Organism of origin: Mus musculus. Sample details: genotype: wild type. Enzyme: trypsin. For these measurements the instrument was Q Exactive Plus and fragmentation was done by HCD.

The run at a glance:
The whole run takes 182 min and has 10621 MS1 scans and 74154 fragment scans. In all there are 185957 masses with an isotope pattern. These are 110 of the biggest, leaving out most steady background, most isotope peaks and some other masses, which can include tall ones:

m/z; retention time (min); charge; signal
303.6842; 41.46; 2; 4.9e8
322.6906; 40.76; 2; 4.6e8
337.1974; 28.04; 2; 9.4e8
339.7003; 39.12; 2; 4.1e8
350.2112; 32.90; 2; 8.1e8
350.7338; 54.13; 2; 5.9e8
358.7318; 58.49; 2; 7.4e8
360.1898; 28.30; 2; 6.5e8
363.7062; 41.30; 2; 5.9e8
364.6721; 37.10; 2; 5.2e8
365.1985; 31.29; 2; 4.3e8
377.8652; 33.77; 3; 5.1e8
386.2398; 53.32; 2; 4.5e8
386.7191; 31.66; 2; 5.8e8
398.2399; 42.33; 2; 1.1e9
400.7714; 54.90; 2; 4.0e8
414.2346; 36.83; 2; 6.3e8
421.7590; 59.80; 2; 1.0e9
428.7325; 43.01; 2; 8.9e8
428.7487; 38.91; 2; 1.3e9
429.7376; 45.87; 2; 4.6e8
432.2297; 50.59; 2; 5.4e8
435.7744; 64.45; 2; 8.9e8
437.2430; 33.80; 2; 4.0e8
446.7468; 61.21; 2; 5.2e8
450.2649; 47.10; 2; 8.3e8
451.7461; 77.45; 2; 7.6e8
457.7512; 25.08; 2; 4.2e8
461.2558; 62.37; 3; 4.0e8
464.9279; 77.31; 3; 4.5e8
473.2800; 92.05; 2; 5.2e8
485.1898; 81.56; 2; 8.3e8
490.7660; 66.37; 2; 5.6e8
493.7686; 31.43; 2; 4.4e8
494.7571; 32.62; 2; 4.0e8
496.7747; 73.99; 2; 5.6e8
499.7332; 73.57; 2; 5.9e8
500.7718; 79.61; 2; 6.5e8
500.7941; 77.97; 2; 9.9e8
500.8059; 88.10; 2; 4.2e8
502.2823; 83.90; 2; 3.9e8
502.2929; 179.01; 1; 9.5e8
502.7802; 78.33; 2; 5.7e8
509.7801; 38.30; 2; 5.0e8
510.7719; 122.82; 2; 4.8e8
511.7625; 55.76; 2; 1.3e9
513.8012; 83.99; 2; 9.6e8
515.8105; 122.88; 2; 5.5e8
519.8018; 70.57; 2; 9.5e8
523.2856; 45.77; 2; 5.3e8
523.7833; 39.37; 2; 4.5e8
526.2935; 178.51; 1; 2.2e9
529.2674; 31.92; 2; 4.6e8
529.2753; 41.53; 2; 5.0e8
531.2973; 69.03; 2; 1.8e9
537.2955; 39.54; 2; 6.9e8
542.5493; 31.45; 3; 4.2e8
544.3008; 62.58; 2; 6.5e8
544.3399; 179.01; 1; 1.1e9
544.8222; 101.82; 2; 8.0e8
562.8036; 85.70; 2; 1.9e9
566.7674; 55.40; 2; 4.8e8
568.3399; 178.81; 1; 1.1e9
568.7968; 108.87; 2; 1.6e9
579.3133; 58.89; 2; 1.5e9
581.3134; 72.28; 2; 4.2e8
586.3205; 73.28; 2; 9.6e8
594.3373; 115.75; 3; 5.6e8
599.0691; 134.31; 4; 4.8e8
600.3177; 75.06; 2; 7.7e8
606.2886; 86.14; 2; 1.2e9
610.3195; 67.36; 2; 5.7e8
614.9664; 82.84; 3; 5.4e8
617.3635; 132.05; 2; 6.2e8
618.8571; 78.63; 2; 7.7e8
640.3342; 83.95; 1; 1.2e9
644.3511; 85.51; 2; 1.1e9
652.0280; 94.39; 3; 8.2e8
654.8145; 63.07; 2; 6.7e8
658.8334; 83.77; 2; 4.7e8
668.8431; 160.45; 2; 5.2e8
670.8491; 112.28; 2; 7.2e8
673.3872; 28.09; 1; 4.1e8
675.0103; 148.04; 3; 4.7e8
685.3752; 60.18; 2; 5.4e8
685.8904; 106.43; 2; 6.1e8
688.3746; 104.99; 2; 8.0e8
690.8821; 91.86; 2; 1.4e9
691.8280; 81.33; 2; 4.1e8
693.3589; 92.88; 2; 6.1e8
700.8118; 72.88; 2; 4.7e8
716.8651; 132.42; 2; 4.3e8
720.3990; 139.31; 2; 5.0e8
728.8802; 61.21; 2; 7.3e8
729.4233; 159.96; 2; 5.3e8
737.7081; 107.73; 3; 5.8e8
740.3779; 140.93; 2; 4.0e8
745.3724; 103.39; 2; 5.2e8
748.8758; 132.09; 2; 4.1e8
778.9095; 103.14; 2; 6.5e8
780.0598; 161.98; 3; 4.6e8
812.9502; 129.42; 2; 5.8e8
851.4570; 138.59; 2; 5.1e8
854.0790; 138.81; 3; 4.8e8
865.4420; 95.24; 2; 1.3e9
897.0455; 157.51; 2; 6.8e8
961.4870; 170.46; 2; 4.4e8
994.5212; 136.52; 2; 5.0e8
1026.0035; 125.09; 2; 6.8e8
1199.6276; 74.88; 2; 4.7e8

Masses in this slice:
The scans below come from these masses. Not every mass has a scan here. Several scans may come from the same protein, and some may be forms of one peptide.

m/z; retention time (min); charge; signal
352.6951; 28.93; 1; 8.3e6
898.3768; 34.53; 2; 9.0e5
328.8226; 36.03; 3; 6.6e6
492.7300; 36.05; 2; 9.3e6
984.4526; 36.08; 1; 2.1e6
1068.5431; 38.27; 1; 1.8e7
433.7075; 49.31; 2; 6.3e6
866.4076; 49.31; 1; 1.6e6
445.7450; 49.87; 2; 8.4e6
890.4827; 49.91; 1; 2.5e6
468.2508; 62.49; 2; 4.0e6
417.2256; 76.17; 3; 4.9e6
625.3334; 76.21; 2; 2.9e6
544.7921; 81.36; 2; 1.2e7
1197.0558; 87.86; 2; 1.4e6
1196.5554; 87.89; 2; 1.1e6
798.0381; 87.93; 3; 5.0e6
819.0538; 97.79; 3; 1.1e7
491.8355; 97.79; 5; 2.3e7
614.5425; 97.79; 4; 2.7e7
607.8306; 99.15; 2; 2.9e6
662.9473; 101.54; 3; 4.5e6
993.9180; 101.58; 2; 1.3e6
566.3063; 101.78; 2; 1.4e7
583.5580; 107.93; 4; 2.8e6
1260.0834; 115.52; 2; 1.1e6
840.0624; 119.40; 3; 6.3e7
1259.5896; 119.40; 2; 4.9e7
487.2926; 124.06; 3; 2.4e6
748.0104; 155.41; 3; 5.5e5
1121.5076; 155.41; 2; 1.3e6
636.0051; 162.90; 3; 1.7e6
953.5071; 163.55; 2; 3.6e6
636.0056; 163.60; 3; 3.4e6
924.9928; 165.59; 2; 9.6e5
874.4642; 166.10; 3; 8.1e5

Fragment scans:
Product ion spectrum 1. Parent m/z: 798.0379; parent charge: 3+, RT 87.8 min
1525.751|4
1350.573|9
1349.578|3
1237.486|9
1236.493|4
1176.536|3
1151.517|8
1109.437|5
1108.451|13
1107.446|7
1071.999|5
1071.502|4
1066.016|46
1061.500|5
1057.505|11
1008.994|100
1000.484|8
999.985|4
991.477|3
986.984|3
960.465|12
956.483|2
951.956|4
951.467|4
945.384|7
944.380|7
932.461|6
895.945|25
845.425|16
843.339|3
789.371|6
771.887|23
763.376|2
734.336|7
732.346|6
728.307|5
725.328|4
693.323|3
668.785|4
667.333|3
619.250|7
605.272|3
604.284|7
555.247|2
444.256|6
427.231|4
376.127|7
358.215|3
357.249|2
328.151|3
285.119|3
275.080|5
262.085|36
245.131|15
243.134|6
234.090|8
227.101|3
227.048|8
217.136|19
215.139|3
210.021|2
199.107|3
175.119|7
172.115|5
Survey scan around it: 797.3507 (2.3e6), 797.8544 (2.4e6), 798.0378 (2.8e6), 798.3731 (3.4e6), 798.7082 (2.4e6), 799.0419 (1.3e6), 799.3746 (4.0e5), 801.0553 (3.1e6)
Peak annotations: 175.119 = y1 +R; 444.256 = y4 +PTA; 604.284 = y5 +C[+57.0215]; 732.346 = y6 +Q; 845.425 = y7 +L; 932.461 = y8 +S; 1061.500 = y9 +E; 1176.536 = y10 +N[+0.9840]; 771.887 = y13++ +PLR; 895.945 = y15++ +TF; 960.465 = y16++ +E; 1008.994 = y17++ +P; 1066.016 = y18++ +N; 262.085 = b2 +TC[+57.0215]; 376.127 = b3 +N; 427.231 = y4-NH3; 1525.751 = y13-NH3; 763.376 = y13-NH3++; 951.467 = y16-H2O++; 951.956 = y16-NH3++; 999.985 = y17-H2O++; 1000.484 = y17-NH3++; 1057.505 = y18-NH3++; 234.090 = a2; 199.107 = internal PT; 227.101 = internal PE; 275.080 = internal C[+57.0215]N; 328.151 = internal PET; 358.215 = internal FPL
Candidate sequences:
- TC[+57.0215]NPETFPLRN[+0.9840]ESLQC[+57.0215]PTAR	very strong, 98%

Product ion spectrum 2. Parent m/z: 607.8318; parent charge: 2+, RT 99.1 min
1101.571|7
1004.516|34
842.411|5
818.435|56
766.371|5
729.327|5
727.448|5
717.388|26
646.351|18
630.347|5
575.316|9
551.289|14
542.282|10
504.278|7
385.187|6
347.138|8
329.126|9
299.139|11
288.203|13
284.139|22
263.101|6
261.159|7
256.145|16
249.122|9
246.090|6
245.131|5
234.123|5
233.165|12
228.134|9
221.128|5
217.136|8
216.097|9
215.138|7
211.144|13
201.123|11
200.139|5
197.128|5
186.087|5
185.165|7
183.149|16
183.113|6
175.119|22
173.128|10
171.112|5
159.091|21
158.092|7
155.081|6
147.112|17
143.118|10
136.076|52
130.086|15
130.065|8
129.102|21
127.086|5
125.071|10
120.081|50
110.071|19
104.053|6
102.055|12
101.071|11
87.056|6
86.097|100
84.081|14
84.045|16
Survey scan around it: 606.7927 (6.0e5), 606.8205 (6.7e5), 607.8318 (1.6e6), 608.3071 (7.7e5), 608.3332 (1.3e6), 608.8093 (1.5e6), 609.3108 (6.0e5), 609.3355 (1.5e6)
Peak annotations: 175.119 = y1 +R; 288.203 = y2 +L; 504.278 = y4 +SE; 575.316 = y5 +A; 646.351 = y6 +A; 717.388 = y7 +A; 818.435 = y8 +T; 1004.516 = y9 +W; 1101.571 = y10 +P; 551.289 = y10++; 211.144 = b2 +IP; 158.092 = y1-NH3; 542.282 = y10-H2O++; 183.149 = a2; 256.145 = internal PW-CO; 284.139 = internal PW; 385.187 = internal PWT; 84.045 = immonium E-H2O; 86.097 = immonium L/I; 102.055 = immonium E; 159.091 = immonium W
Candidate sequences:
- IPWTAAASELR	very strong, 99%

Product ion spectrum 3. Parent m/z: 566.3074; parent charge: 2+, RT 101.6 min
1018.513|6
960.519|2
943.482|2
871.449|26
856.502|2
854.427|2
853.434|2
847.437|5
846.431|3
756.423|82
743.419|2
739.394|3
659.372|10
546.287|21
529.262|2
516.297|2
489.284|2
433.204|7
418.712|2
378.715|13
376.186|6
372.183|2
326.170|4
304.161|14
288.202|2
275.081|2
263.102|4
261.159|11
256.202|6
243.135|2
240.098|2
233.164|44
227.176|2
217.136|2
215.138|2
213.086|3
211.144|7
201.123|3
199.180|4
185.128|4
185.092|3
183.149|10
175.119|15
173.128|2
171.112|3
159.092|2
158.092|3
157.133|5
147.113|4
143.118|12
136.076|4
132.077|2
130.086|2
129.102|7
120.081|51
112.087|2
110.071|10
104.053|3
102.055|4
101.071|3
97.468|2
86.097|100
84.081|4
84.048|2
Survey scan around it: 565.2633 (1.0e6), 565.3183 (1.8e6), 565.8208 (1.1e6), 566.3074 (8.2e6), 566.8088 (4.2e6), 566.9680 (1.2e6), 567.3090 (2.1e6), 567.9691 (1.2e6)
Peak annotations: 175.119 = y1 +R; 304.161 = y2 +E; 433.204 = y3 +E; 546.287 = y4 +I; 659.372 = y5 +I; 756.423 = y6 +P; 378.715 = y6++; 871.449 = y7 +D; 1018.513 = y8 +F; 261.159 = b2 +LF; 376.186 = b3 +D; 158.092 = y1-NH3; 529.262 = y4-NH3; 739.394 = y6-NH3; 853.434 = y7-H2O; 854.427 = y7-NH3; 233.164 = a2; 183.149 = internal PI-CO; 185.092 = internal DP-CO; 199.180 = internal II-CO; 211.144 = internal PI; 213.086 = internal DP; 215.138 = internal IE-CO; 227.176 = internal II; 243.135 = internal IE; 263.102 = internal FD; 326.170 = internal DPI; 86.097 = immonium L/I; 102.055 = immonium E; 112.087 = immonium R-NH3; 120.081 = immonium F
Candidate sequences:
- LFDPIIEER	very strong, 99%

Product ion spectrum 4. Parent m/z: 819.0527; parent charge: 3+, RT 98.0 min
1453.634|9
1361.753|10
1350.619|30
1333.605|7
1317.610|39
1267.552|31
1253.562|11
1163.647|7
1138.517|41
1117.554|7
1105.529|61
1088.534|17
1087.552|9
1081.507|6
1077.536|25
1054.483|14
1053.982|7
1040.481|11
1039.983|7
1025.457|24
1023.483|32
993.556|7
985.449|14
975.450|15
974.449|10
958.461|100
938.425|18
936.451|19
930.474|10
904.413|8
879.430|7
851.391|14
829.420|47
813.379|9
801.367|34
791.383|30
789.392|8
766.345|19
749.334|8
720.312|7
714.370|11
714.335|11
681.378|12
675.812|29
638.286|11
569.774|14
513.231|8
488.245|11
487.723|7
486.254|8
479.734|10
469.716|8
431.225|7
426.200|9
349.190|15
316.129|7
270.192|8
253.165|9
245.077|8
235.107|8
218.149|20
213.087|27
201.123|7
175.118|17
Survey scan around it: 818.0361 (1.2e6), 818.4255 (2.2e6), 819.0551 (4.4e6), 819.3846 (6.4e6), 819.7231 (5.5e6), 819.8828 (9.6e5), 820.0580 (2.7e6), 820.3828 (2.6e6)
Peak annotations: 218.149 = y2 +AK; 349.190 = y3 +M; 486.254 = y4 +H; 714.335 = y6 +NN; 851.391 = y7 +H; 426.200 = y7++; 938.425 = y8 +S; 469.716 = y8++; 1025.457 = y9 +S; 513.231 = y9++; 569.774 = y10++ +L; 1253.562 = y11 +D; 1350.619 = y12 +P; 675.812 = y12++; 270.192 = b2 +LR; 829.420 = b7; 958.461 = b8 +E; 479.734 = b8++; 1105.529 = b9 +F; 1317.610 = b11 +PD; 985.449 = b17++; 1053.982 = b18++ +H; 201.123 = y2-NH3; 1333.605 = y12-NH3; 253.165 = b2-NH3; 1077.536 = a9; 813.379 = precursor-NH3+++; 213.087 = internal PD; 245.077 = internal ED; 1054.483 = b18++ 13C
Candidate sequences:
- LRFPAEDEFPDLSSHNNHMAK	very strong, 99%
Probably co-isolated: ALWEDSGIQNAYDR (2+, m/z 819.39): 175.118 = y1; 638.286 = y5; 766.345 = y6; 879.430 = y7; 936.451 = y8; 1023.483 = y9; 1138.517 = y10; 1267.552 = y11; 1453.634 = y12

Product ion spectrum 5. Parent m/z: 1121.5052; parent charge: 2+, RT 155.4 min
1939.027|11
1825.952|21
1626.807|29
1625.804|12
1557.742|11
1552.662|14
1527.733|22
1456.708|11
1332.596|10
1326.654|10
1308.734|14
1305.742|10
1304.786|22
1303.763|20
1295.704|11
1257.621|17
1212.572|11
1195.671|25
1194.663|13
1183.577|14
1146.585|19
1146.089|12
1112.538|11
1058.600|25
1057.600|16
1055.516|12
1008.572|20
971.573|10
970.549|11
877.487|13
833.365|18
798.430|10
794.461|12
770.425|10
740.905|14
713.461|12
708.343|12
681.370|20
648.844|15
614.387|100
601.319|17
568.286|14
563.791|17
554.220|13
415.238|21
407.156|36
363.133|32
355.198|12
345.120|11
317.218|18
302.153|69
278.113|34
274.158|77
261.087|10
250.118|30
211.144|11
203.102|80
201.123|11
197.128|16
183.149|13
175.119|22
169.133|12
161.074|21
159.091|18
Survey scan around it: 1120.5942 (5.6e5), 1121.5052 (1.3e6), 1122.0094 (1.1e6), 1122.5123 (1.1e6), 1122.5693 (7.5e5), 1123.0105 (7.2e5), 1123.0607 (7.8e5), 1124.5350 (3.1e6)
Peak annotations: 203.102 = y2 +PS; 363.133 = y3 +C[+57.0215]; 1257.621 = y11; 1557.742 = y13 +WN; 278.113 = b2 +NY; 407.156 = b3 +E; 554.220 = b4 +F; 1332.596 = b10; 1552.662 = b12 +GY; 833.365 = b13++ +I; 345.120 = y3-H2O; 261.087 = b2-NH3; 250.118 = a2; 568.286 = internal PHLGY; 681.370 = internal PHLGYI; 159.091 = immonium W
Candidate sequences:
- NYEFMWNPHLGYILTC[+57.0215]PS	very strong, 99%

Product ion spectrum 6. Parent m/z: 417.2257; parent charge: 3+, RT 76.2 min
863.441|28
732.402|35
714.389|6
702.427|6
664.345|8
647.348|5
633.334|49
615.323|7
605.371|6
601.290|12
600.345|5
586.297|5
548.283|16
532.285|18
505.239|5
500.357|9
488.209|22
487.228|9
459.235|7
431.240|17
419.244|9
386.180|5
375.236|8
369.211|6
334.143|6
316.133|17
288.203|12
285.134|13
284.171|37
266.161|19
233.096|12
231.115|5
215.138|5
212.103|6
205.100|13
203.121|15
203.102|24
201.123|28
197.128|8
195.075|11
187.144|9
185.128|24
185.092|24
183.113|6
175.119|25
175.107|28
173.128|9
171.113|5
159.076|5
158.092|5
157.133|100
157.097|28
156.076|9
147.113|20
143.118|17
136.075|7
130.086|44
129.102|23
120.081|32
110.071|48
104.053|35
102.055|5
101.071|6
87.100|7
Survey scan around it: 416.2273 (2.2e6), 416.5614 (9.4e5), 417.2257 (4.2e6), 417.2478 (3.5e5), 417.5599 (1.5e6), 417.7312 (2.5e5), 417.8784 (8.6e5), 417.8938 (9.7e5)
Peak annotations: 147.113 = y1 +K; 284.171 = y2 +H; 431.240 = y3 +F; 532.285 = y4 +T; 633.334 = y5 +T; 732.402 = y6 +V; 863.441 = y7 +M; 185.128 = b2 +AL; 129.102 = y1-H2O; 130.086 = y1-NH3; 266.161 = y2-H2O; 615.323 = y5-H2O; 714.389 = y6-H2O; 369.211 = b4-H2O; 157.133 = a2; 173.128 = internal VT-CO; 175.107 = internal TT-CO; 183.113 = internal VT-H2O; 185.092 = internal TT-H2O; 187.144 = internal LT-CO; 197.128 = internal LT-H2O; 201.123 = internal VT; 203.102 = internal TT; 203.121 = internal MV-CO; 205.100 = internal TM-CO; 215.138 = internal LT; 231.115 = internal MV; 233.096 = internal TM; 285.134 = internal FH; 316.133 = internal TTM-H2O; 334.143 = internal TTM; 386.180 = internal TFH; 487.228 = internal TTFH; 104.053 = immonium M; 110.071 = immonium H; 120.081 = immonium F
Candidate sequences:
- ALTTMVTTFHK	very strong, 99%

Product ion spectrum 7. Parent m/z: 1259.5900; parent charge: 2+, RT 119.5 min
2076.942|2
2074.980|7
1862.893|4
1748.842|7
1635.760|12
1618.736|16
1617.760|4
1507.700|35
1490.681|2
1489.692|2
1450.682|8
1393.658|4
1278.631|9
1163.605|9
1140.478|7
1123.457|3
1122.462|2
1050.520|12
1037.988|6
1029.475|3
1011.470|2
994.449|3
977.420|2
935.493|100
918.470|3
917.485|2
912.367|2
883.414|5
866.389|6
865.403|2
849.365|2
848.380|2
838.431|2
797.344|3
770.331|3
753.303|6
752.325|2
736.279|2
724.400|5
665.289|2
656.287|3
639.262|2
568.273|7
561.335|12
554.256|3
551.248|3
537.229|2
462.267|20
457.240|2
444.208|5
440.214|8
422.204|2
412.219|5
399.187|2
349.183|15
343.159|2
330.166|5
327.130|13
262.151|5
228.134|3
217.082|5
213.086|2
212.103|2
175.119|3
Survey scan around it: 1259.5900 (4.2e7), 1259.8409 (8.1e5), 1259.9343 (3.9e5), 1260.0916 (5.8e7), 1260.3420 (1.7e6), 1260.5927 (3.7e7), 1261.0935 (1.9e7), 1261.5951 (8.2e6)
Peak annotations: 175.119 = y1 +R; 262.151 = y2 +S; 349.183 = y3 +S; 462.267 = y4 +L; 561.335 = y5 +V; 724.400 = y6 +Y; 935.493 = y8 +PN; 1050.520 = y9 +D; 1163.605 = y10 +L; 1278.631 = y11 +D; 1393.658 = y12 +D; 1450.682 = y13 +G; 1507.700 = y14 +G; 1635.760 = y15 +Q; 1748.842 = y16 +L; 1862.893 = y17 +N; 2074.980 = y19 +PD; 1037.988 = y19++; 217.082 = b2 +TD; 330.166 = b3 +L; 444.208 = b4 +N; 656.287 = b6 +PD; 770.331 = b7 +N; 883.414 = b8 +L; 1011.470 = b9 +Q; 917.485 = y8-H2O; 918.470 = y8-NH3; 1489.692 = y14-H2O; 1490.681 = y14-NH3; 1617.760 = y15-H2O; 1618.736 = y15-NH3; 1029.475 = y19-NH3++; 639.262 = b6-NH3; 752.325 = b7-H2O; 753.303 = b7-NH3; 865.403 = b8-H2O; 866.389 = b8-NH3; 994.449 = b9-NH3; 212.103 = internal NP; 213.086 = internal PD; 228.134 = internal LN; 327.130 = internal NPD; 343.159 = internal DLN; 440.214 = internal DLNP; 568.273 = internal PDNLQ
Candidate sequences:
- TDLNPDNLQGGDDLDPNYVLSSR	very strong, 99%

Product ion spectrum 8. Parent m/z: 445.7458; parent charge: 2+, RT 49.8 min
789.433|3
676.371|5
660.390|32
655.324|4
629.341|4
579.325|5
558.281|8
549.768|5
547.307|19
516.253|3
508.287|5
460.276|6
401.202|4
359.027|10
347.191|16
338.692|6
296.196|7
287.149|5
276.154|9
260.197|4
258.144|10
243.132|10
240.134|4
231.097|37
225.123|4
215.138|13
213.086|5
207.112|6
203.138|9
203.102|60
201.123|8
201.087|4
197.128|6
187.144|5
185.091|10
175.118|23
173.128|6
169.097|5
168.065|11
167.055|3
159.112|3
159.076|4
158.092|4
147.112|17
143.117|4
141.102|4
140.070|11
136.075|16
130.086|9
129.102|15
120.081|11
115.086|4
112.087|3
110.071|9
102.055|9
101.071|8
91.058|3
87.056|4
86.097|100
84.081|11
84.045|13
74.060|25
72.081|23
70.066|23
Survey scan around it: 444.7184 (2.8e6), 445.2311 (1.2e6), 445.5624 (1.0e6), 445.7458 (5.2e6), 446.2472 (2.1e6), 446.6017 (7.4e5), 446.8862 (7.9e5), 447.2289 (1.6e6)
Peak annotations: 147.112 = y1 +K; 276.154 = y2 +E; 347.191 = y3 +A; 460.276 = y4 +L; 547.307 = y5 +S; 660.390 = y6 +L; 789.433 = y7 +E; 231.097 = b2 +TE; 129.102 = y1-H2O; 130.086 = y1-NH3; 258.144 = y2-H2O; 213.086 = b2-H2O; 74.060 = a1; 203.102 = a2; 173.128 = internal LS-CO; 201.087 = internal AE; 201.123 = internal LS; 215.138 = internal EL-CO; 225.123 = internal EL-H2O; 243.132 = internal EL; 401.202 = internal SLAE; 84.045 = immonium E-H2O; 84.081 = immonium K-NH3; 86.097 = immonium L/I; 102.055 = immonium E
Candidate sequences:
- TELSLAEK	very strong, 99%

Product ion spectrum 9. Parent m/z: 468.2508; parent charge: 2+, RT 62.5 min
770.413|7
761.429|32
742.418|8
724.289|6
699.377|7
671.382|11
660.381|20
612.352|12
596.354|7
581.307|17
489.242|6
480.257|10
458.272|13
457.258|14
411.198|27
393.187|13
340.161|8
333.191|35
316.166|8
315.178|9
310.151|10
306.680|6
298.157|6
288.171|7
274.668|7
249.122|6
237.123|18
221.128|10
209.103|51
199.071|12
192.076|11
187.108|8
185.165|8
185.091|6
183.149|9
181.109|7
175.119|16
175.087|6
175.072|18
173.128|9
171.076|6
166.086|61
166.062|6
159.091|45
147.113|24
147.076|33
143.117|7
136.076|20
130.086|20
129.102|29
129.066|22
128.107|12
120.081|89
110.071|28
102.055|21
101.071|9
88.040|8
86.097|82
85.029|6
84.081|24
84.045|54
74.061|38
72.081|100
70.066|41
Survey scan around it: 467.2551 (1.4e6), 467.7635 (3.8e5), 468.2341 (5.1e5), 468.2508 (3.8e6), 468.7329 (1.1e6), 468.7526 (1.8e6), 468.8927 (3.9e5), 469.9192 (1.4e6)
Peak annotations: 166.086 = y1 +F; 237.123 = y2 +A; 660.381 = y6; 761.429 = y7 +T; 175.072 = b2 +SS; 489.242 = b5 +TGR; 699.377 = b7 +PI; 770.413 = b8 +A; 147.076 = a2; 671.382 = a7; 742.418 = a8; 315.178 = internal TGR; 70.066 = immonium P; 74.061 = immonium T; 86.097 = immonium L/I; 120.081 = immonium F
Candidate sequences:
- SSTGRPIAF	very strong, 98%

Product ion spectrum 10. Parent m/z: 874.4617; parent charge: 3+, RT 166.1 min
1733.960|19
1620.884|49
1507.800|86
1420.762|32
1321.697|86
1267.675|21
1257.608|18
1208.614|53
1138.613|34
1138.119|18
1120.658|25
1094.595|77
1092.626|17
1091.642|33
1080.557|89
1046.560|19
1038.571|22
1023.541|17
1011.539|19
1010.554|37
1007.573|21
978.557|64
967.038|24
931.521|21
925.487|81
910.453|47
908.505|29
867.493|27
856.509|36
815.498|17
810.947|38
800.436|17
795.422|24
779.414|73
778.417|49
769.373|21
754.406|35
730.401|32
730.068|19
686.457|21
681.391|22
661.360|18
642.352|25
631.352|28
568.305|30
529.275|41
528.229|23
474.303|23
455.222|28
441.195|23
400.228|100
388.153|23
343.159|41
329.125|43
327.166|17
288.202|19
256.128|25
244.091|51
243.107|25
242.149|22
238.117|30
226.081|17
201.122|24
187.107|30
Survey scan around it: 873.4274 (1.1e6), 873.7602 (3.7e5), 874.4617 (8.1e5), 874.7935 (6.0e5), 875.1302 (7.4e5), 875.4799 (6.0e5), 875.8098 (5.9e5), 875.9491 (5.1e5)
Peak annotations: 400.228 = y4; 529.275 = y5 +E; 642.352 = y6 +L; 779.414 = y7 +H; 910.453 = y8 +M; 1023.541 = y9 +L; 1080.557 = y10 +G; 1208.614 = y11 +Q; 1321.697 = y12 +L; 661.360 = y12++; 1420.762 = y13 +V; 1507.800 = y14 +S; 754.406 = y14++; 1620.884 = y15 +L; 810.947 = y15++; 1733.960 = y16 +L; 867.493 = y16++; 931.521 = y17++ +Q; 967.038 = y18++ +A; 1010.554 = y19++ +S; 1094.595 = y21++ +PA; 1138.119 = y22++ +S; 187.107 = b2 +VS; 329.125 = b3-H2O; 201.122 = internal LS; 238.117 = internal SPA-H2O; 242.149 = internal QL; 256.128 = internal SPA; 327.166 = internal PASA; 343.159 = internal SPAS; 455.222 = internal PASAQ; 568.305 = internal PASAQL; 1138.613 = y22++ 13C
Candidate sequences:
- VSC[+57.0215]SPASAQLLSVLQGLMHLEPAGR	strong, 90%
Probably co-isolated: GAWSNVLRGMGGAFVLVLYDEIKK (3+, m/z 875.15): 795.422 = y6; 908.505 = y7; 1007.573 = y8; 1120.658 = y9; 1257.608 = b13

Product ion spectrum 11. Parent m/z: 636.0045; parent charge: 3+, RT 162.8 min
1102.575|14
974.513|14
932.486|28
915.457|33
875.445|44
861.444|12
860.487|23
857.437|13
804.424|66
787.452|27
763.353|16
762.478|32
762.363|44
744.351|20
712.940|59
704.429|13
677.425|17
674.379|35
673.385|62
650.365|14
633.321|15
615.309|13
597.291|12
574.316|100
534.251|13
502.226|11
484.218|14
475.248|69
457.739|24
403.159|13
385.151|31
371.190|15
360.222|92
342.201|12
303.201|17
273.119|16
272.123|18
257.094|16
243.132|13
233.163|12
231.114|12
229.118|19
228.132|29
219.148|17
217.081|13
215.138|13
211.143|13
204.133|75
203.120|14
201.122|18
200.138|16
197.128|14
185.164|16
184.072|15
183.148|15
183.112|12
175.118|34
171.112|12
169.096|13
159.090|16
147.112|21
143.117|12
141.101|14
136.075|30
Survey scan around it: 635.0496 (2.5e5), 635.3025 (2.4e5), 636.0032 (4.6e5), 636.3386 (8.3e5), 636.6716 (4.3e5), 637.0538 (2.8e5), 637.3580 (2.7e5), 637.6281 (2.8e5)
Peak annotations: 204.133 = y1 +K[+57.0215]; 303.201 = y2 +V; 360.222 = y3 +G; 475.248 = y4 +D; 574.316 = y5 +V; 673.385 = y6 +V; 804.424 = y7 +M; 932.486 = y8 +Q; 171.112 = b2 +LG; 534.251 = b5 +FSE; 633.321 = b6 +V; 762.363 = b7 +E; 875.445 = b8 +L; 974.513 = b9 +V; 1102.575 = b10 +Q; 915.457 = y8-NH3; 457.739 = y8-H2O++; 615.309 = b6-H2O; 744.351 = b7-H2O; 857.437 = b8-H2O; 143.117 = a2; 200.138 = internal VQ-CO; 201.122 = internal EV-CO; 203.120 = internal MV-CO; 215.138 = internal EL-CO; 217.081 = internal SE; 228.132 = internal VQ; 229.118 = internal EV; 231.114 = internal MV; 243.132 = internal EL; 272.123 = internal VDG; 342.201 = internal VEL; 371.190 = internal VVDG
Candidate sequences:
- LGFSEVELVQMVVDGVK[+57.0215]	moderate, 75%
- another sequence or form	very weak, 25%

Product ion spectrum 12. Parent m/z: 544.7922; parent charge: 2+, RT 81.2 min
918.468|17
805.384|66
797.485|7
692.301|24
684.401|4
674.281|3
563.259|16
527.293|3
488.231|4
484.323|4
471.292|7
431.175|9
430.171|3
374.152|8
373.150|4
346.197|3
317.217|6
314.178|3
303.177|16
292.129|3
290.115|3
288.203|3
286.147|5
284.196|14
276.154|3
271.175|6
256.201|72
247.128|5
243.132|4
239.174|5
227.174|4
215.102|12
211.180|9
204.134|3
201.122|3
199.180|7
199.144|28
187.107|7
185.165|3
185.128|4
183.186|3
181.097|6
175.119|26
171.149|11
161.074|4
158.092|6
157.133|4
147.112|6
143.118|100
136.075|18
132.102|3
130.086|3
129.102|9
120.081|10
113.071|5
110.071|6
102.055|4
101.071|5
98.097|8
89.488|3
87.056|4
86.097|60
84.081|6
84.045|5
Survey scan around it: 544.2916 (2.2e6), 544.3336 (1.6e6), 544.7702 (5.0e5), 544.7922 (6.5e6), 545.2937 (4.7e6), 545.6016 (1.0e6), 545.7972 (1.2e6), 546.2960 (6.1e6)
Peak annotations: 175.119 = y1 +R; 303.177 = y2 +Q; 563.259 = y4 +ME; 692.301 = y5 +E; 805.384 = y6 +I; 918.468 = y7 +L; 284.196 = b2 +[+57.0215]-LL; 158.092 = y1-NH3; 286.147 = y2-NH3; 143.118 = a1; 256.201 = a2; 199.180 = internal LI-CO; 227.174 = internal LI; 243.132 = internal IE; 84.045 = immonium E-H2O; 86.097 = immonium L/I; 101.071 = immonium Q; 102.055 = immonium E
Candidate sequences:
- [+57.0215]-LLIEMEQR	strong, 85%
- another sequence or form	very weak, 15%

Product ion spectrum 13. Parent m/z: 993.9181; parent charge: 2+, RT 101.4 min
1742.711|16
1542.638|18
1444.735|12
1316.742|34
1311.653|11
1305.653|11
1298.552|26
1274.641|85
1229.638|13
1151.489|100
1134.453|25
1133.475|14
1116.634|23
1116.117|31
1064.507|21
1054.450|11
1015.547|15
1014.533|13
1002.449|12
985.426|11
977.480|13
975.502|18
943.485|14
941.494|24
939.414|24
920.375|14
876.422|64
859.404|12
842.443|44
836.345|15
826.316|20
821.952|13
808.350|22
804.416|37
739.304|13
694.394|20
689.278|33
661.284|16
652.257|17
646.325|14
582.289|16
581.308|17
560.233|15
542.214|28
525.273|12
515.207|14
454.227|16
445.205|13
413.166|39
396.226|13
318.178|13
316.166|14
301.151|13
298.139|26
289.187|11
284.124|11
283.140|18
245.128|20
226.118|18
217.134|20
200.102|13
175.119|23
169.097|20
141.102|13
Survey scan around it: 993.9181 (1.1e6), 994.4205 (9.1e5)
Peak annotations: 515.207 = y4; 652.257 = y5 +H; 739.304 = y6 +S; 826.316 = y7 +S; 939.414 = y8 +L; 1054.450 = y9 +D; 1151.489 = y10 +P; 1298.552 = y11 +F; 1542.638 = y13 +DE; 1742.711 = y15 +AE; 920.375 = y16++ +P; 245.128 = b2 +FP; 316.166 = b3 +A; 445.205 = b4 +E; 560.233 = b5 +D; 689.278 = b6 +E; 836.345 = b7 +F; 1133.475 = y10-H2O; 1134.453 = y10-NH3; 542.214 = b5-H2O; 217.134 = a2; 661.284 = a6; 808.350 = a7; 298.139 = internal PAE; 413.166 = internal PAED
Candidate sequences:
- FPAEDEFPDLSSHNNHM	very strong, 99%

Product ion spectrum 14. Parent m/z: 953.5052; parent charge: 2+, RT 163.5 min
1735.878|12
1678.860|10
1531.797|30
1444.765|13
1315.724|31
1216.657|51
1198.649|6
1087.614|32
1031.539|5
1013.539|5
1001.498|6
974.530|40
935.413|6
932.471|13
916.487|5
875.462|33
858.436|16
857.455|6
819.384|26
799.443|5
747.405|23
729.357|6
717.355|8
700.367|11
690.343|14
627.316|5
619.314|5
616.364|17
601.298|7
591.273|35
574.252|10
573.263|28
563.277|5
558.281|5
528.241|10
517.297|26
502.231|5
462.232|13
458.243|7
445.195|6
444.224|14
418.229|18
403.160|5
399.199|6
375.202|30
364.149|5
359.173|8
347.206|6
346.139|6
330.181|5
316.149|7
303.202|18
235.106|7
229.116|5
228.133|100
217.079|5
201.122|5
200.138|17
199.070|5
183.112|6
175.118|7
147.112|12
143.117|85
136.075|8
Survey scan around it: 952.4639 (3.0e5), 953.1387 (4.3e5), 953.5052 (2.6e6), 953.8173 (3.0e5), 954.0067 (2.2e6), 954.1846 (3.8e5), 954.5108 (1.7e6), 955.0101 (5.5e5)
Peak annotations: 147.112 = y1 +K; 303.202 = y3 +GV; 418.229 = y4 +D; 517.297 = y5 +V; 616.364 = y6 +V; 747.405 = y7 +M; 875.462 = y8 +Q; 974.530 = y9 +V; 1087.614 = y10 +L; 1216.657 = y11 +E; 1315.724 = y12 +V; 1444.765 = y13 +E; 1531.797 = y14 +S; 1678.860 = y15 +F; 1735.878 = y16 +G; 228.133 = b2 +[+57.0215]-LG; 375.202 = b3 +F; 462.232 = b4 +S; 591.273 = b5 +E; 690.343 = b6 +V; 819.384 = b7 +E; 932.471 = b8 +L; 1031.539 = b9 +V; 857.455 = y8-H2O; 858.436 = y8-NH3; 1198.649 = y11-H2O; 444.224 = b4-H2O; 573.263 = b5-H2O; 143.117 = a1; 200.138 = a2; 347.206 = a3; 563.277 = a5; 199.070 = internal SE-H2O; 201.122 = internal EV-CO; 217.079 = internal SE; 229.116 = internal EV; 235.106 = internal FS; 316.149 = internal SEV; 330.181 = internal MVV; 346.139 = internal FSE-H2O; 359.173 = internal VQM; 364.149 = internal FSE; 458.243 = internal VQMV
Candidate sequences:
- [+57.0215]-LGFSEVELVQMVVDGVK	strong, 85%
- another sequence or form	very weak, 15%

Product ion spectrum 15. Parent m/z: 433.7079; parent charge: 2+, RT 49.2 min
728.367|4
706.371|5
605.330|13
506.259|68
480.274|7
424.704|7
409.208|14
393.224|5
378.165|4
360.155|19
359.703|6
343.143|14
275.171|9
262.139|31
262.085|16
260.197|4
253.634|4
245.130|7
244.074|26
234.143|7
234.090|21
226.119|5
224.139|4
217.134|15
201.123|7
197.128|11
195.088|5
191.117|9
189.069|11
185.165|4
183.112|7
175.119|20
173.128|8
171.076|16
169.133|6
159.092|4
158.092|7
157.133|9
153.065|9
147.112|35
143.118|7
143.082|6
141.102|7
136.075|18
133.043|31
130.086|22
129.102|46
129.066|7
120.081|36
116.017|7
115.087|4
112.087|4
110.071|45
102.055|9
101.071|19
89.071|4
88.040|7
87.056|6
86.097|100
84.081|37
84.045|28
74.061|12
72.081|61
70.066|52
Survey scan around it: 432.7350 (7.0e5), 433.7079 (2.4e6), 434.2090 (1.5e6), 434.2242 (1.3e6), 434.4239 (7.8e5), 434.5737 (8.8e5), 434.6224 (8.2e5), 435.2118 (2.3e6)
Peak annotations: 147.112 = y1 +K; 262.139 = y2 +D; 409.208 = y3 +F; 506.259 = y4 +P; 253.634 = y4++; 605.330 = y5 +V; 706.371 = y6 +T; 262.085 = b2 +C[+57.0215]T; 129.102 = y1-H2O; 130.086 = y1-NH3; 244.074 = b2-H2O; 343.143 = b3-H2O; 133.043 = a1; 234.090 = a2; 424.704 = precursor-H2O++; 169.133 = internal VP-CO; 173.128 = internal TV-CO; 183.112 = internal TV-H2O; 197.128 = internal VP; 201.123 = internal TV; 217.134 = internal PF-CO; 245.130 = internal PF; 360.155 = internal PFD; 70.066 = immonium P; 72.081 = immonium V; 74.061 = immonium T; 84.081 = immonium K-NH3; 88.040 = immonium D; 120.081 = immonium F
Candidate sequences:
- C[+57.0215]TVPFDK	very strong, 99%

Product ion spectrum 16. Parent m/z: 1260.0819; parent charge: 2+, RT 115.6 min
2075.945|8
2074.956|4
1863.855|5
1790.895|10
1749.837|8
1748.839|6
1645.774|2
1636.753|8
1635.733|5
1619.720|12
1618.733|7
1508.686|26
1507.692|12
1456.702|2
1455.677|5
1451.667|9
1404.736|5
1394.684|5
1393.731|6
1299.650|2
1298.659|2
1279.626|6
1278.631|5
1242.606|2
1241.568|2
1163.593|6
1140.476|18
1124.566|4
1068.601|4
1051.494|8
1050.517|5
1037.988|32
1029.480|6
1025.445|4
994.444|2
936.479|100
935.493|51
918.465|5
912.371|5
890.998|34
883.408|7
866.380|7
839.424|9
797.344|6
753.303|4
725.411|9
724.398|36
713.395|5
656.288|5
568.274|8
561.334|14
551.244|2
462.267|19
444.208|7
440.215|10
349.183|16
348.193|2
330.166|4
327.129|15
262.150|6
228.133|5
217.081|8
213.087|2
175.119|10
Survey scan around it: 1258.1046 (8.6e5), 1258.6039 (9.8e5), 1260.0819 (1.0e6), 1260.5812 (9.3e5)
Relative to scan 7, the neutral mass is about 0.98 Da heavier. The peaks in common include that scan's b6, b8, y1, y2, y3, y4, y5 and y6. Shifted by that mass: that scan's y8 to 936.479, y9 to 1051.494, y11 to 1279.626, y13 to 1451.667, y14 to 1508.686.
Peak annotations: 175.119 = y1 +R; 262.150 = y2 +S; 349.183 = y3 +S; 462.267 = y4 +L; 561.334 = y5 +V; 724.398 = y6 +Y; 839.424 = y7 +N[+0.9840]; 936.479 = y8 +P; 1051.494 = y9 +D; 1279.626 = y11 +DL; 1451.667 = y13 +GD; 1508.686 = y14 +G; 1636.753 = y15 +Q; 1749.837 = y16 +L; 1863.855 = y17 +N; 2075.945 = y19 +PD; 217.081 = b2 +TD; 330.166 = b3 +L; 444.208 = b4 +N; 656.288 = b6 +PD; 883.408 = b8 +NL; 918.465 = y8-H2O; 1618.733 = y15-H2O; 1619.720 = y15-NH3; 1029.480 = y19-H2O++; 753.303 = b7-NH3; 866.380 = b8-NH3; 994.444 = b9-NH3; 213.087 = internal PD; 228.133 = internal LN; 327.129 = internal NPD; 440.215 = internal DLNP; 568.274 = internal PDNLQ
Candidate sequences:
- TDLNPDNLQGGDDLDPN[+0.9840]YVLSSR	moderate, 80%
- another sequence or form	very weak, 20%

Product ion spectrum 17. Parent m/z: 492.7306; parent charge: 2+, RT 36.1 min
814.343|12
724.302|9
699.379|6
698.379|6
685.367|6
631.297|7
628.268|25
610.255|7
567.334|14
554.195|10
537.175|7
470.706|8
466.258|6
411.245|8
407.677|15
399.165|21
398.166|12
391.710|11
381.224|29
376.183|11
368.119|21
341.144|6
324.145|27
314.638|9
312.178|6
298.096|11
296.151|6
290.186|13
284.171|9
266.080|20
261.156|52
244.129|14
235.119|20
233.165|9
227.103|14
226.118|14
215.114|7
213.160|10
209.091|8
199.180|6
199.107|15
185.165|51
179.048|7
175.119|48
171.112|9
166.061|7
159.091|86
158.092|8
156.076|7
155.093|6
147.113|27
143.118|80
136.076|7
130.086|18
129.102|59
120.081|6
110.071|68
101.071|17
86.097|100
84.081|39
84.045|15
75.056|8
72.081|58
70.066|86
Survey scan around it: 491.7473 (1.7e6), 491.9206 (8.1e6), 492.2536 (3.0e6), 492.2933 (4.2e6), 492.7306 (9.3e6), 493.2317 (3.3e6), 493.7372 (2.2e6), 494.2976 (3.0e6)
Peak annotations: 147.113 = y1 +K; 261.156 = y2 +N; 376.183 = y3 +D; 628.268 = y5 +HN[+0.9840]; 314.638 = y5++; 814.343 = y6 +W; 407.677 = y6++; 171.112 = b2 +GI; 724.302 = b6; 129.102 = y1-H2O; 130.086 = y1-NH3; 244.129 = y2-NH3; 610.255 = y5-H2O; 399.165 = y6-NH3++; 143.118 = a2; 296.151 = internal WH-CO; 324.145 = internal WH; 368.119 = internal HN[+0.9840]D; 554.195 = internal WHN[+0.9840]D; 84.081 = immonium K-NH3; 86.097 = immonium L/I; 110.071 = immonium H; 159.091 = immonium W
Candidate sequences:
- GIWHN[+0.9840]DNK	very strong, 98%

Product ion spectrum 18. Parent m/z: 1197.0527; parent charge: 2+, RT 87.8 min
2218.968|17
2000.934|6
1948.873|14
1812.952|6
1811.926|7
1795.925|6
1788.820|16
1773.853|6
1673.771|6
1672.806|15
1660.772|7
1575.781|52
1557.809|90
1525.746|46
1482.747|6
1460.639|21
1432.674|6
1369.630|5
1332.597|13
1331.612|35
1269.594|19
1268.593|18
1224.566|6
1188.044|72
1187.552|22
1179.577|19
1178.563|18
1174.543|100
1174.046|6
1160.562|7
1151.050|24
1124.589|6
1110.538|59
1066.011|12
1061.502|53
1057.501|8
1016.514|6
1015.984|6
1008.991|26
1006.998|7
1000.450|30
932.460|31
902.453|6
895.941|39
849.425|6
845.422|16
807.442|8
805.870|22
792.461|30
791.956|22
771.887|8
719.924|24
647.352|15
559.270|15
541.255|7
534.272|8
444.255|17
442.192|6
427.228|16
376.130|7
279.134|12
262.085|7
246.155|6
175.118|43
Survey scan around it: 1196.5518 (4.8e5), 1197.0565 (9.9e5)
Peak annotations: 175.118 = y1 +R; 246.155 = y2 +A; 444.255 = y4 +PT; 845.422 = y7 +LQC[+57.0215]; 932.460 = y8 +S; 1061.502 = y9 +E; 771.887 = y13++; 895.941 = y15++ +TF; 1008.991 = y17++ +PE; 1066.011 = y18++ +N; 262.085 = b2 +TC[+57.0215]; 376.130 = b3 +N; 1331.612 = b11; 1460.639 = b12 +E; 1660.772 = b14 +SL; 1788.820 = b15 +Q; 427.228 = y4-NH3; 1525.746 = y13-NH3; 1672.806 = y14-NH3; 1773.853 = y15-NH3; 1057.501 = y18-NH3++; 1187.552 = precursor-H2O++; 1188.044 = precursor-NH3++; 442.192 = internal NPET
Candidate sequences:
- TC[+57.0215]NPETFPLRN[+0.9840]ESLQC[+57.0215]PTAR via the M+1 peak	strong, 85%
- another sequence or form	very weak, 15%

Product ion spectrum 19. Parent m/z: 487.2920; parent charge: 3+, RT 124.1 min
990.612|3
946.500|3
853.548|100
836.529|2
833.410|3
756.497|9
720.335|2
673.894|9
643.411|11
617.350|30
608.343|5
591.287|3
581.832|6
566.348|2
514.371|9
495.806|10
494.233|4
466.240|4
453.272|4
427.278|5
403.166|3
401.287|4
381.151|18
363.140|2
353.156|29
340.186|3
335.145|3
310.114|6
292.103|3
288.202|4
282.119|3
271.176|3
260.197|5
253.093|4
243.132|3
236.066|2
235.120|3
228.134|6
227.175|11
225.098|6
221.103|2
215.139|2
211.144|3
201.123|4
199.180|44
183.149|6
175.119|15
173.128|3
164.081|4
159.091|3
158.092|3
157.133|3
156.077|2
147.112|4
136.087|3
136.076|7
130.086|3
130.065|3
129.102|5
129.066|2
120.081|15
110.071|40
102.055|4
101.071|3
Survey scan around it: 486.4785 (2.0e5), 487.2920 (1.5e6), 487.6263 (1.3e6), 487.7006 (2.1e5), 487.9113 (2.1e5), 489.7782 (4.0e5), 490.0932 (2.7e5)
Peak annotations: 175.119 = y1 +R; 288.202 = y2 +L; 401.287 = y3 +L; 514.371 = y4 +L; 643.411 = y5 +E; 756.497 = y6 +I; 853.548 = y7 +P; 427.278 = y7++; 990.612 = y8 +H; 495.806 = y8++; 581.832 = y10++ +GD; 617.350 = y11++ +A; 673.894 = y12++ +L; 227.175 = b2 +LL; 946.500 = b9; 158.092 = y1-NH3; 271.176 = y2-NH3; 836.529 = y7-NH3; 608.343 = y11-H2O++; 199.180 = a2; 101.071 = internal AG-CO; 129.066 = internal AG; 183.149 = internal PI-CO; 211.144 = internal PI; 215.139 = internal IE-CO; 225.098 = internal DH-CO; 235.120 = internal HP; 243.132 = internal IE; 253.093 = internal DH; 310.114 = internal GDH; 340.186 = internal PIE; 381.151 = internal AGDH; 453.272 = internal PIEL; 102.055 = immonium E; 110.071 = immonium H
Candidate sequences:
- LLAGDHPIELLLR	very strong, 99%

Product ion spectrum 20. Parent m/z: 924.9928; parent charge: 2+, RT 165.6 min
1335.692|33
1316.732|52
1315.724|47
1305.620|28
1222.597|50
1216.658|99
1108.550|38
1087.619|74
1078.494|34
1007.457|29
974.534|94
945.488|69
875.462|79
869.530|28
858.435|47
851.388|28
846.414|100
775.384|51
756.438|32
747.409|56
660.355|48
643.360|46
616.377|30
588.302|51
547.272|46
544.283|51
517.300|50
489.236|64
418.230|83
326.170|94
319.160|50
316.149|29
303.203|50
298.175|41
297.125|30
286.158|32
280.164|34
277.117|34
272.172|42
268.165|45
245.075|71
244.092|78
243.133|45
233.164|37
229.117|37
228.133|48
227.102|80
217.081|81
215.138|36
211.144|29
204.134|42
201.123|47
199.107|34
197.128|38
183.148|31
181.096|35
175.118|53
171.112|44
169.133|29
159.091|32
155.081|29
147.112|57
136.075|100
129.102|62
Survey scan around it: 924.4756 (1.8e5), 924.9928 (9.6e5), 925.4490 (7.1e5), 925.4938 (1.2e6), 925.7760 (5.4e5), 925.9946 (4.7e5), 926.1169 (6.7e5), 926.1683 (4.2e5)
Relative to scan 14, this peptide measures about 57.02 Da lighter. Shared peaks include that scan's y3, y4, y5, y6, y7, y10, y11 and y12. Moved by the same mass: scan 14's b2 to 171.112, b8 to 875.462, b9 to 974.534.
Peak annotations: 147.112 = y1 +K; 303.203 = y3 +GV; 418.230 = y4 +D; 517.300 = y5 +V; 616.377 = y6 +V; 747.409 = y7 +M; 1087.619 = y10 +LVQ; 1216.658 = y11 +E; 1315.724 = y12 +V; 171.112 = b2 +LG; 875.462 = b8; 974.534 = b9 +V; 129.102 = y1-H2O; 858.435 = y8-NH3; 316.149 = internal SEV; 1316.732 = y12 13C
Candidate sequences:
- LGFSEVELVQMVVDGVK	very strong, 99%

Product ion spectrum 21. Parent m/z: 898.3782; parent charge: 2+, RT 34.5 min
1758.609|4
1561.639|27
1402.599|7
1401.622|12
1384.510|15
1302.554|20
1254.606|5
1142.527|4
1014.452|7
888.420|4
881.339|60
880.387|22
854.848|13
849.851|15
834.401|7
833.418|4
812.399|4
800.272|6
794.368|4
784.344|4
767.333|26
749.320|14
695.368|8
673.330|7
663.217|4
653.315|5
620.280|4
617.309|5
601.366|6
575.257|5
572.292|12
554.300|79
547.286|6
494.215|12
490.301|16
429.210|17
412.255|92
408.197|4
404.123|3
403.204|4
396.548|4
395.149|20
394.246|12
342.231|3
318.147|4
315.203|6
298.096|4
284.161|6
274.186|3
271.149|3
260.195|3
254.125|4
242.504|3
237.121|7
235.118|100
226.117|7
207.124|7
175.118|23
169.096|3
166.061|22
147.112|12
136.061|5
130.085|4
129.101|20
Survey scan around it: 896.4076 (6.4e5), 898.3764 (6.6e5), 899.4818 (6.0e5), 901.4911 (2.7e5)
Peak annotations: 147.112 = y1 +K; 315.203 = y3 +PA; 412.255 = y4 +P; 572.292 = y5 +C[+57.0215]; 673.330 = y6 +T; 1014.452 = y9 +DPE; 1142.527 = y10 +Q; 1302.554 = y11 +C[+57.0215]; 1401.622 = y12 +V; 1561.639 = y13 +C[+57.0215]; 849.851 = y14++ +H; 235.118 = b2 +PH; 395.149 = b3 +C[+57.0215]; 494.215 = b4 +V; 1384.510 = b11; 129.101 = y1-H2O; 130.085 = y1-NH3; 394.246 = y4-H2O; 207.124 = a2; 169.096 = internal PA; 298.096 = internal HC[+57.0215]; 404.123 = internal C[+57.0215]QD
Candidate sequences:
- PHC[+57.0215]VC[+57.0215]QDPETC[+57.0215]PPAK	very strong, 99%

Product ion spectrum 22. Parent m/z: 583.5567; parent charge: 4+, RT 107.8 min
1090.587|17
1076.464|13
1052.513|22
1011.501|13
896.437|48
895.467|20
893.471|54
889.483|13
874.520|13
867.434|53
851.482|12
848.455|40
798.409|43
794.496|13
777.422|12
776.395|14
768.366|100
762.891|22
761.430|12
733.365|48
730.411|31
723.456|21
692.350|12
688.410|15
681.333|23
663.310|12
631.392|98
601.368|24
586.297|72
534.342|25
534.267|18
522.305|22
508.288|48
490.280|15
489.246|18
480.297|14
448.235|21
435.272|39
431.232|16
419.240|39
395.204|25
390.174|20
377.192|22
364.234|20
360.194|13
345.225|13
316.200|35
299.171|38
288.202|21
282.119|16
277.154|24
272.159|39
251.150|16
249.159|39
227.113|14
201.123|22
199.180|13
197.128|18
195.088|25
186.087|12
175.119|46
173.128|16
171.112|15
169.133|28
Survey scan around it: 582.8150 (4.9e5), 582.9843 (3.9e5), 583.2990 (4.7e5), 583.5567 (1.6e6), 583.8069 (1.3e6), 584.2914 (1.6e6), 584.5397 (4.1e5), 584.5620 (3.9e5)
Peak annotations: 175.119 = y1 +R; 288.202 = y2 +I; 435.272 = y3 +F; 534.342 = y4 +V; 631.392 = y5 +P; 316.200 = y5++; 874.520 = y8 +GSV; 1090.587 = y10 +TD; 762.891 = y14++; 195.088 = b2 +GH; 282.119 = b3 +S; 395.204 = b4 +L; 508.288 = b5 +L; 448.235 = b13+++; 377.192 = b4-H2O; 490.280 = b5-H2O
Candidate sequences:
- GHSLLPTTPEAHTDGSVPVFIR	very strong, 99%

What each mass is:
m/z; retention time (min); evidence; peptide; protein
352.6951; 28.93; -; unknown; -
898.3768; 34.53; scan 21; PHC[+57.0215]VC[+57.0215]QDPETC[+57.0215]PPAK; Sparcl1
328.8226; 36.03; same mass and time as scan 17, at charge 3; GIWHN[+0.9840]DNK; Ckb (or a close relative)
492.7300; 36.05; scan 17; GIWHN[+0.9840]DNK; Ckb (or a close relative)
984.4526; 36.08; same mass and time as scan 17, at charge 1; GIWHN[+0.9840]DNK; Ckb (or a close relative)
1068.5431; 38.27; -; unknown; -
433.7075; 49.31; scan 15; C[+57.0215]TVPFDK; Slirp
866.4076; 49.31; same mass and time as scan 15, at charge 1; C[+57.0215]TVPFDK; Slirp
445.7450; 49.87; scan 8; TELSLAEK; S100a5
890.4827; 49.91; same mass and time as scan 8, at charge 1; TELSLAEK; S100a5
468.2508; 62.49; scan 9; SSTGRPIAF; Slirp
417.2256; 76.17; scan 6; ALTTMVTTFHK; S100a5
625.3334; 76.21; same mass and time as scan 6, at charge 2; ALTTMVTTFHK; S100a5
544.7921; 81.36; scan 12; [+57.0215]-LLIEMEQR; Ckb
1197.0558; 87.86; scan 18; TC[+57.0215]NPETFPLRN[+0.9840]ESLQC[+57.0215]PTAR via the M+1 peak; Slc44a2
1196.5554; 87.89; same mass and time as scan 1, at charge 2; TC[+57.0215]NPETFPLRN[+0.9840]ESLQC[+57.0215]PTAR; Slc44a2
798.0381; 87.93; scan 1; TC[+57.0215]NPETFPLRN[+0.9840]ESLQC[+57.0215]PTAR; Slc44a2
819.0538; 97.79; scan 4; LRFPAEDEFPDLSSHNNHMAK; Ckb
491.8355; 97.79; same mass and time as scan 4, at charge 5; LRFPAEDEFPDLSSHNNHMAK; Ckb
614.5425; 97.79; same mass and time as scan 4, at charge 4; LRFPAEDEFPDLSSHNNHMAK; Ckb
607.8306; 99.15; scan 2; IPWTAAASELR; Slirp
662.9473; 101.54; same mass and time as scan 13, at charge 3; FPAEDEFPDLSSHNNHM; Ckb
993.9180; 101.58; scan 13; FPAEDEFPDLSSHNNHM; Ckb
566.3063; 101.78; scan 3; LFDPIIEER; Ckb
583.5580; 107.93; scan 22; GHSLLPTTPEAHTDGSVPVFIR; Acsf3
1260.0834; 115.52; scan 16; TDLNPDNLQGGDDLDPN[+0.9840]YVLSSR (uncertain); Ckb, if the peptide is right
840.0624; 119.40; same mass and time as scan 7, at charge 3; TDLNPDNLQGGDDLDPNYVLSSR; Ckb
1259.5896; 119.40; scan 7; TDLNPDNLQGGDDLDPNYVLSSR; Ckb
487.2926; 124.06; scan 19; LLAGDHPIELLLR; Sparcl1
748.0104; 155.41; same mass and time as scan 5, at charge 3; NYEFMWNPHLGYILTC[+57.0215]PS; Ckb
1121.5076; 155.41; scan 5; NYEFMWNPHLGYILTC[+57.0215]PS; Ckb
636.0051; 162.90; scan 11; LGFSEVELVQMVVDGVK[+57.0215] (uncertain); Ckb, if the peptide is right
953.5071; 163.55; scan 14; [+57.0215]-LGFSEVELVQMVVDGVK; Ckb
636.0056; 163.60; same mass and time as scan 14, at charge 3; [+57.0215]-LGFSEVELVQMVVDGVK; Ckb
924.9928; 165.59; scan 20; LGFSEVELVQMVVDGVK; Ckb
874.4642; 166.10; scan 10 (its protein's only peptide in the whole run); VSC[+57.0215]SPASAQLLSVLQGLMHLEPAGR; Inf2 (rests on one peptide)

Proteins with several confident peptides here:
- Scans 2, 9 and 15: 3 peptides of SRA stem-loop-interacting RNA-binding protein, mitochondrial (Slirp, Q9D8T7). These scans cover residues 14-22, 26-36 and 48-54 of its 112 residues.
- Scans 3, 4, 5, 7, 12, 13, 14, 17 and 20: 8 peptides of Creatine kinase B-type (Ckb, Q04447). These scans cover residues 12-32, 88-96, 108-130, 216-223, 268-285 and 342-366 of its 381 residues. 1 of the peptides could also come from a close relative. Scans 11 and 16 may belong here too.
- Scans 6 and 8: 2 peptides of Protein S100-A5 (S100a5, P63084). These scans cover residues 8-18 and 40-47 of its 93 residues.
- Scans 19 and 21: 2 peptides of SPARC-like protein 1 (Sparcl1, P70663). These scans cover residues 438-452 and 553-565 of its 650 residues.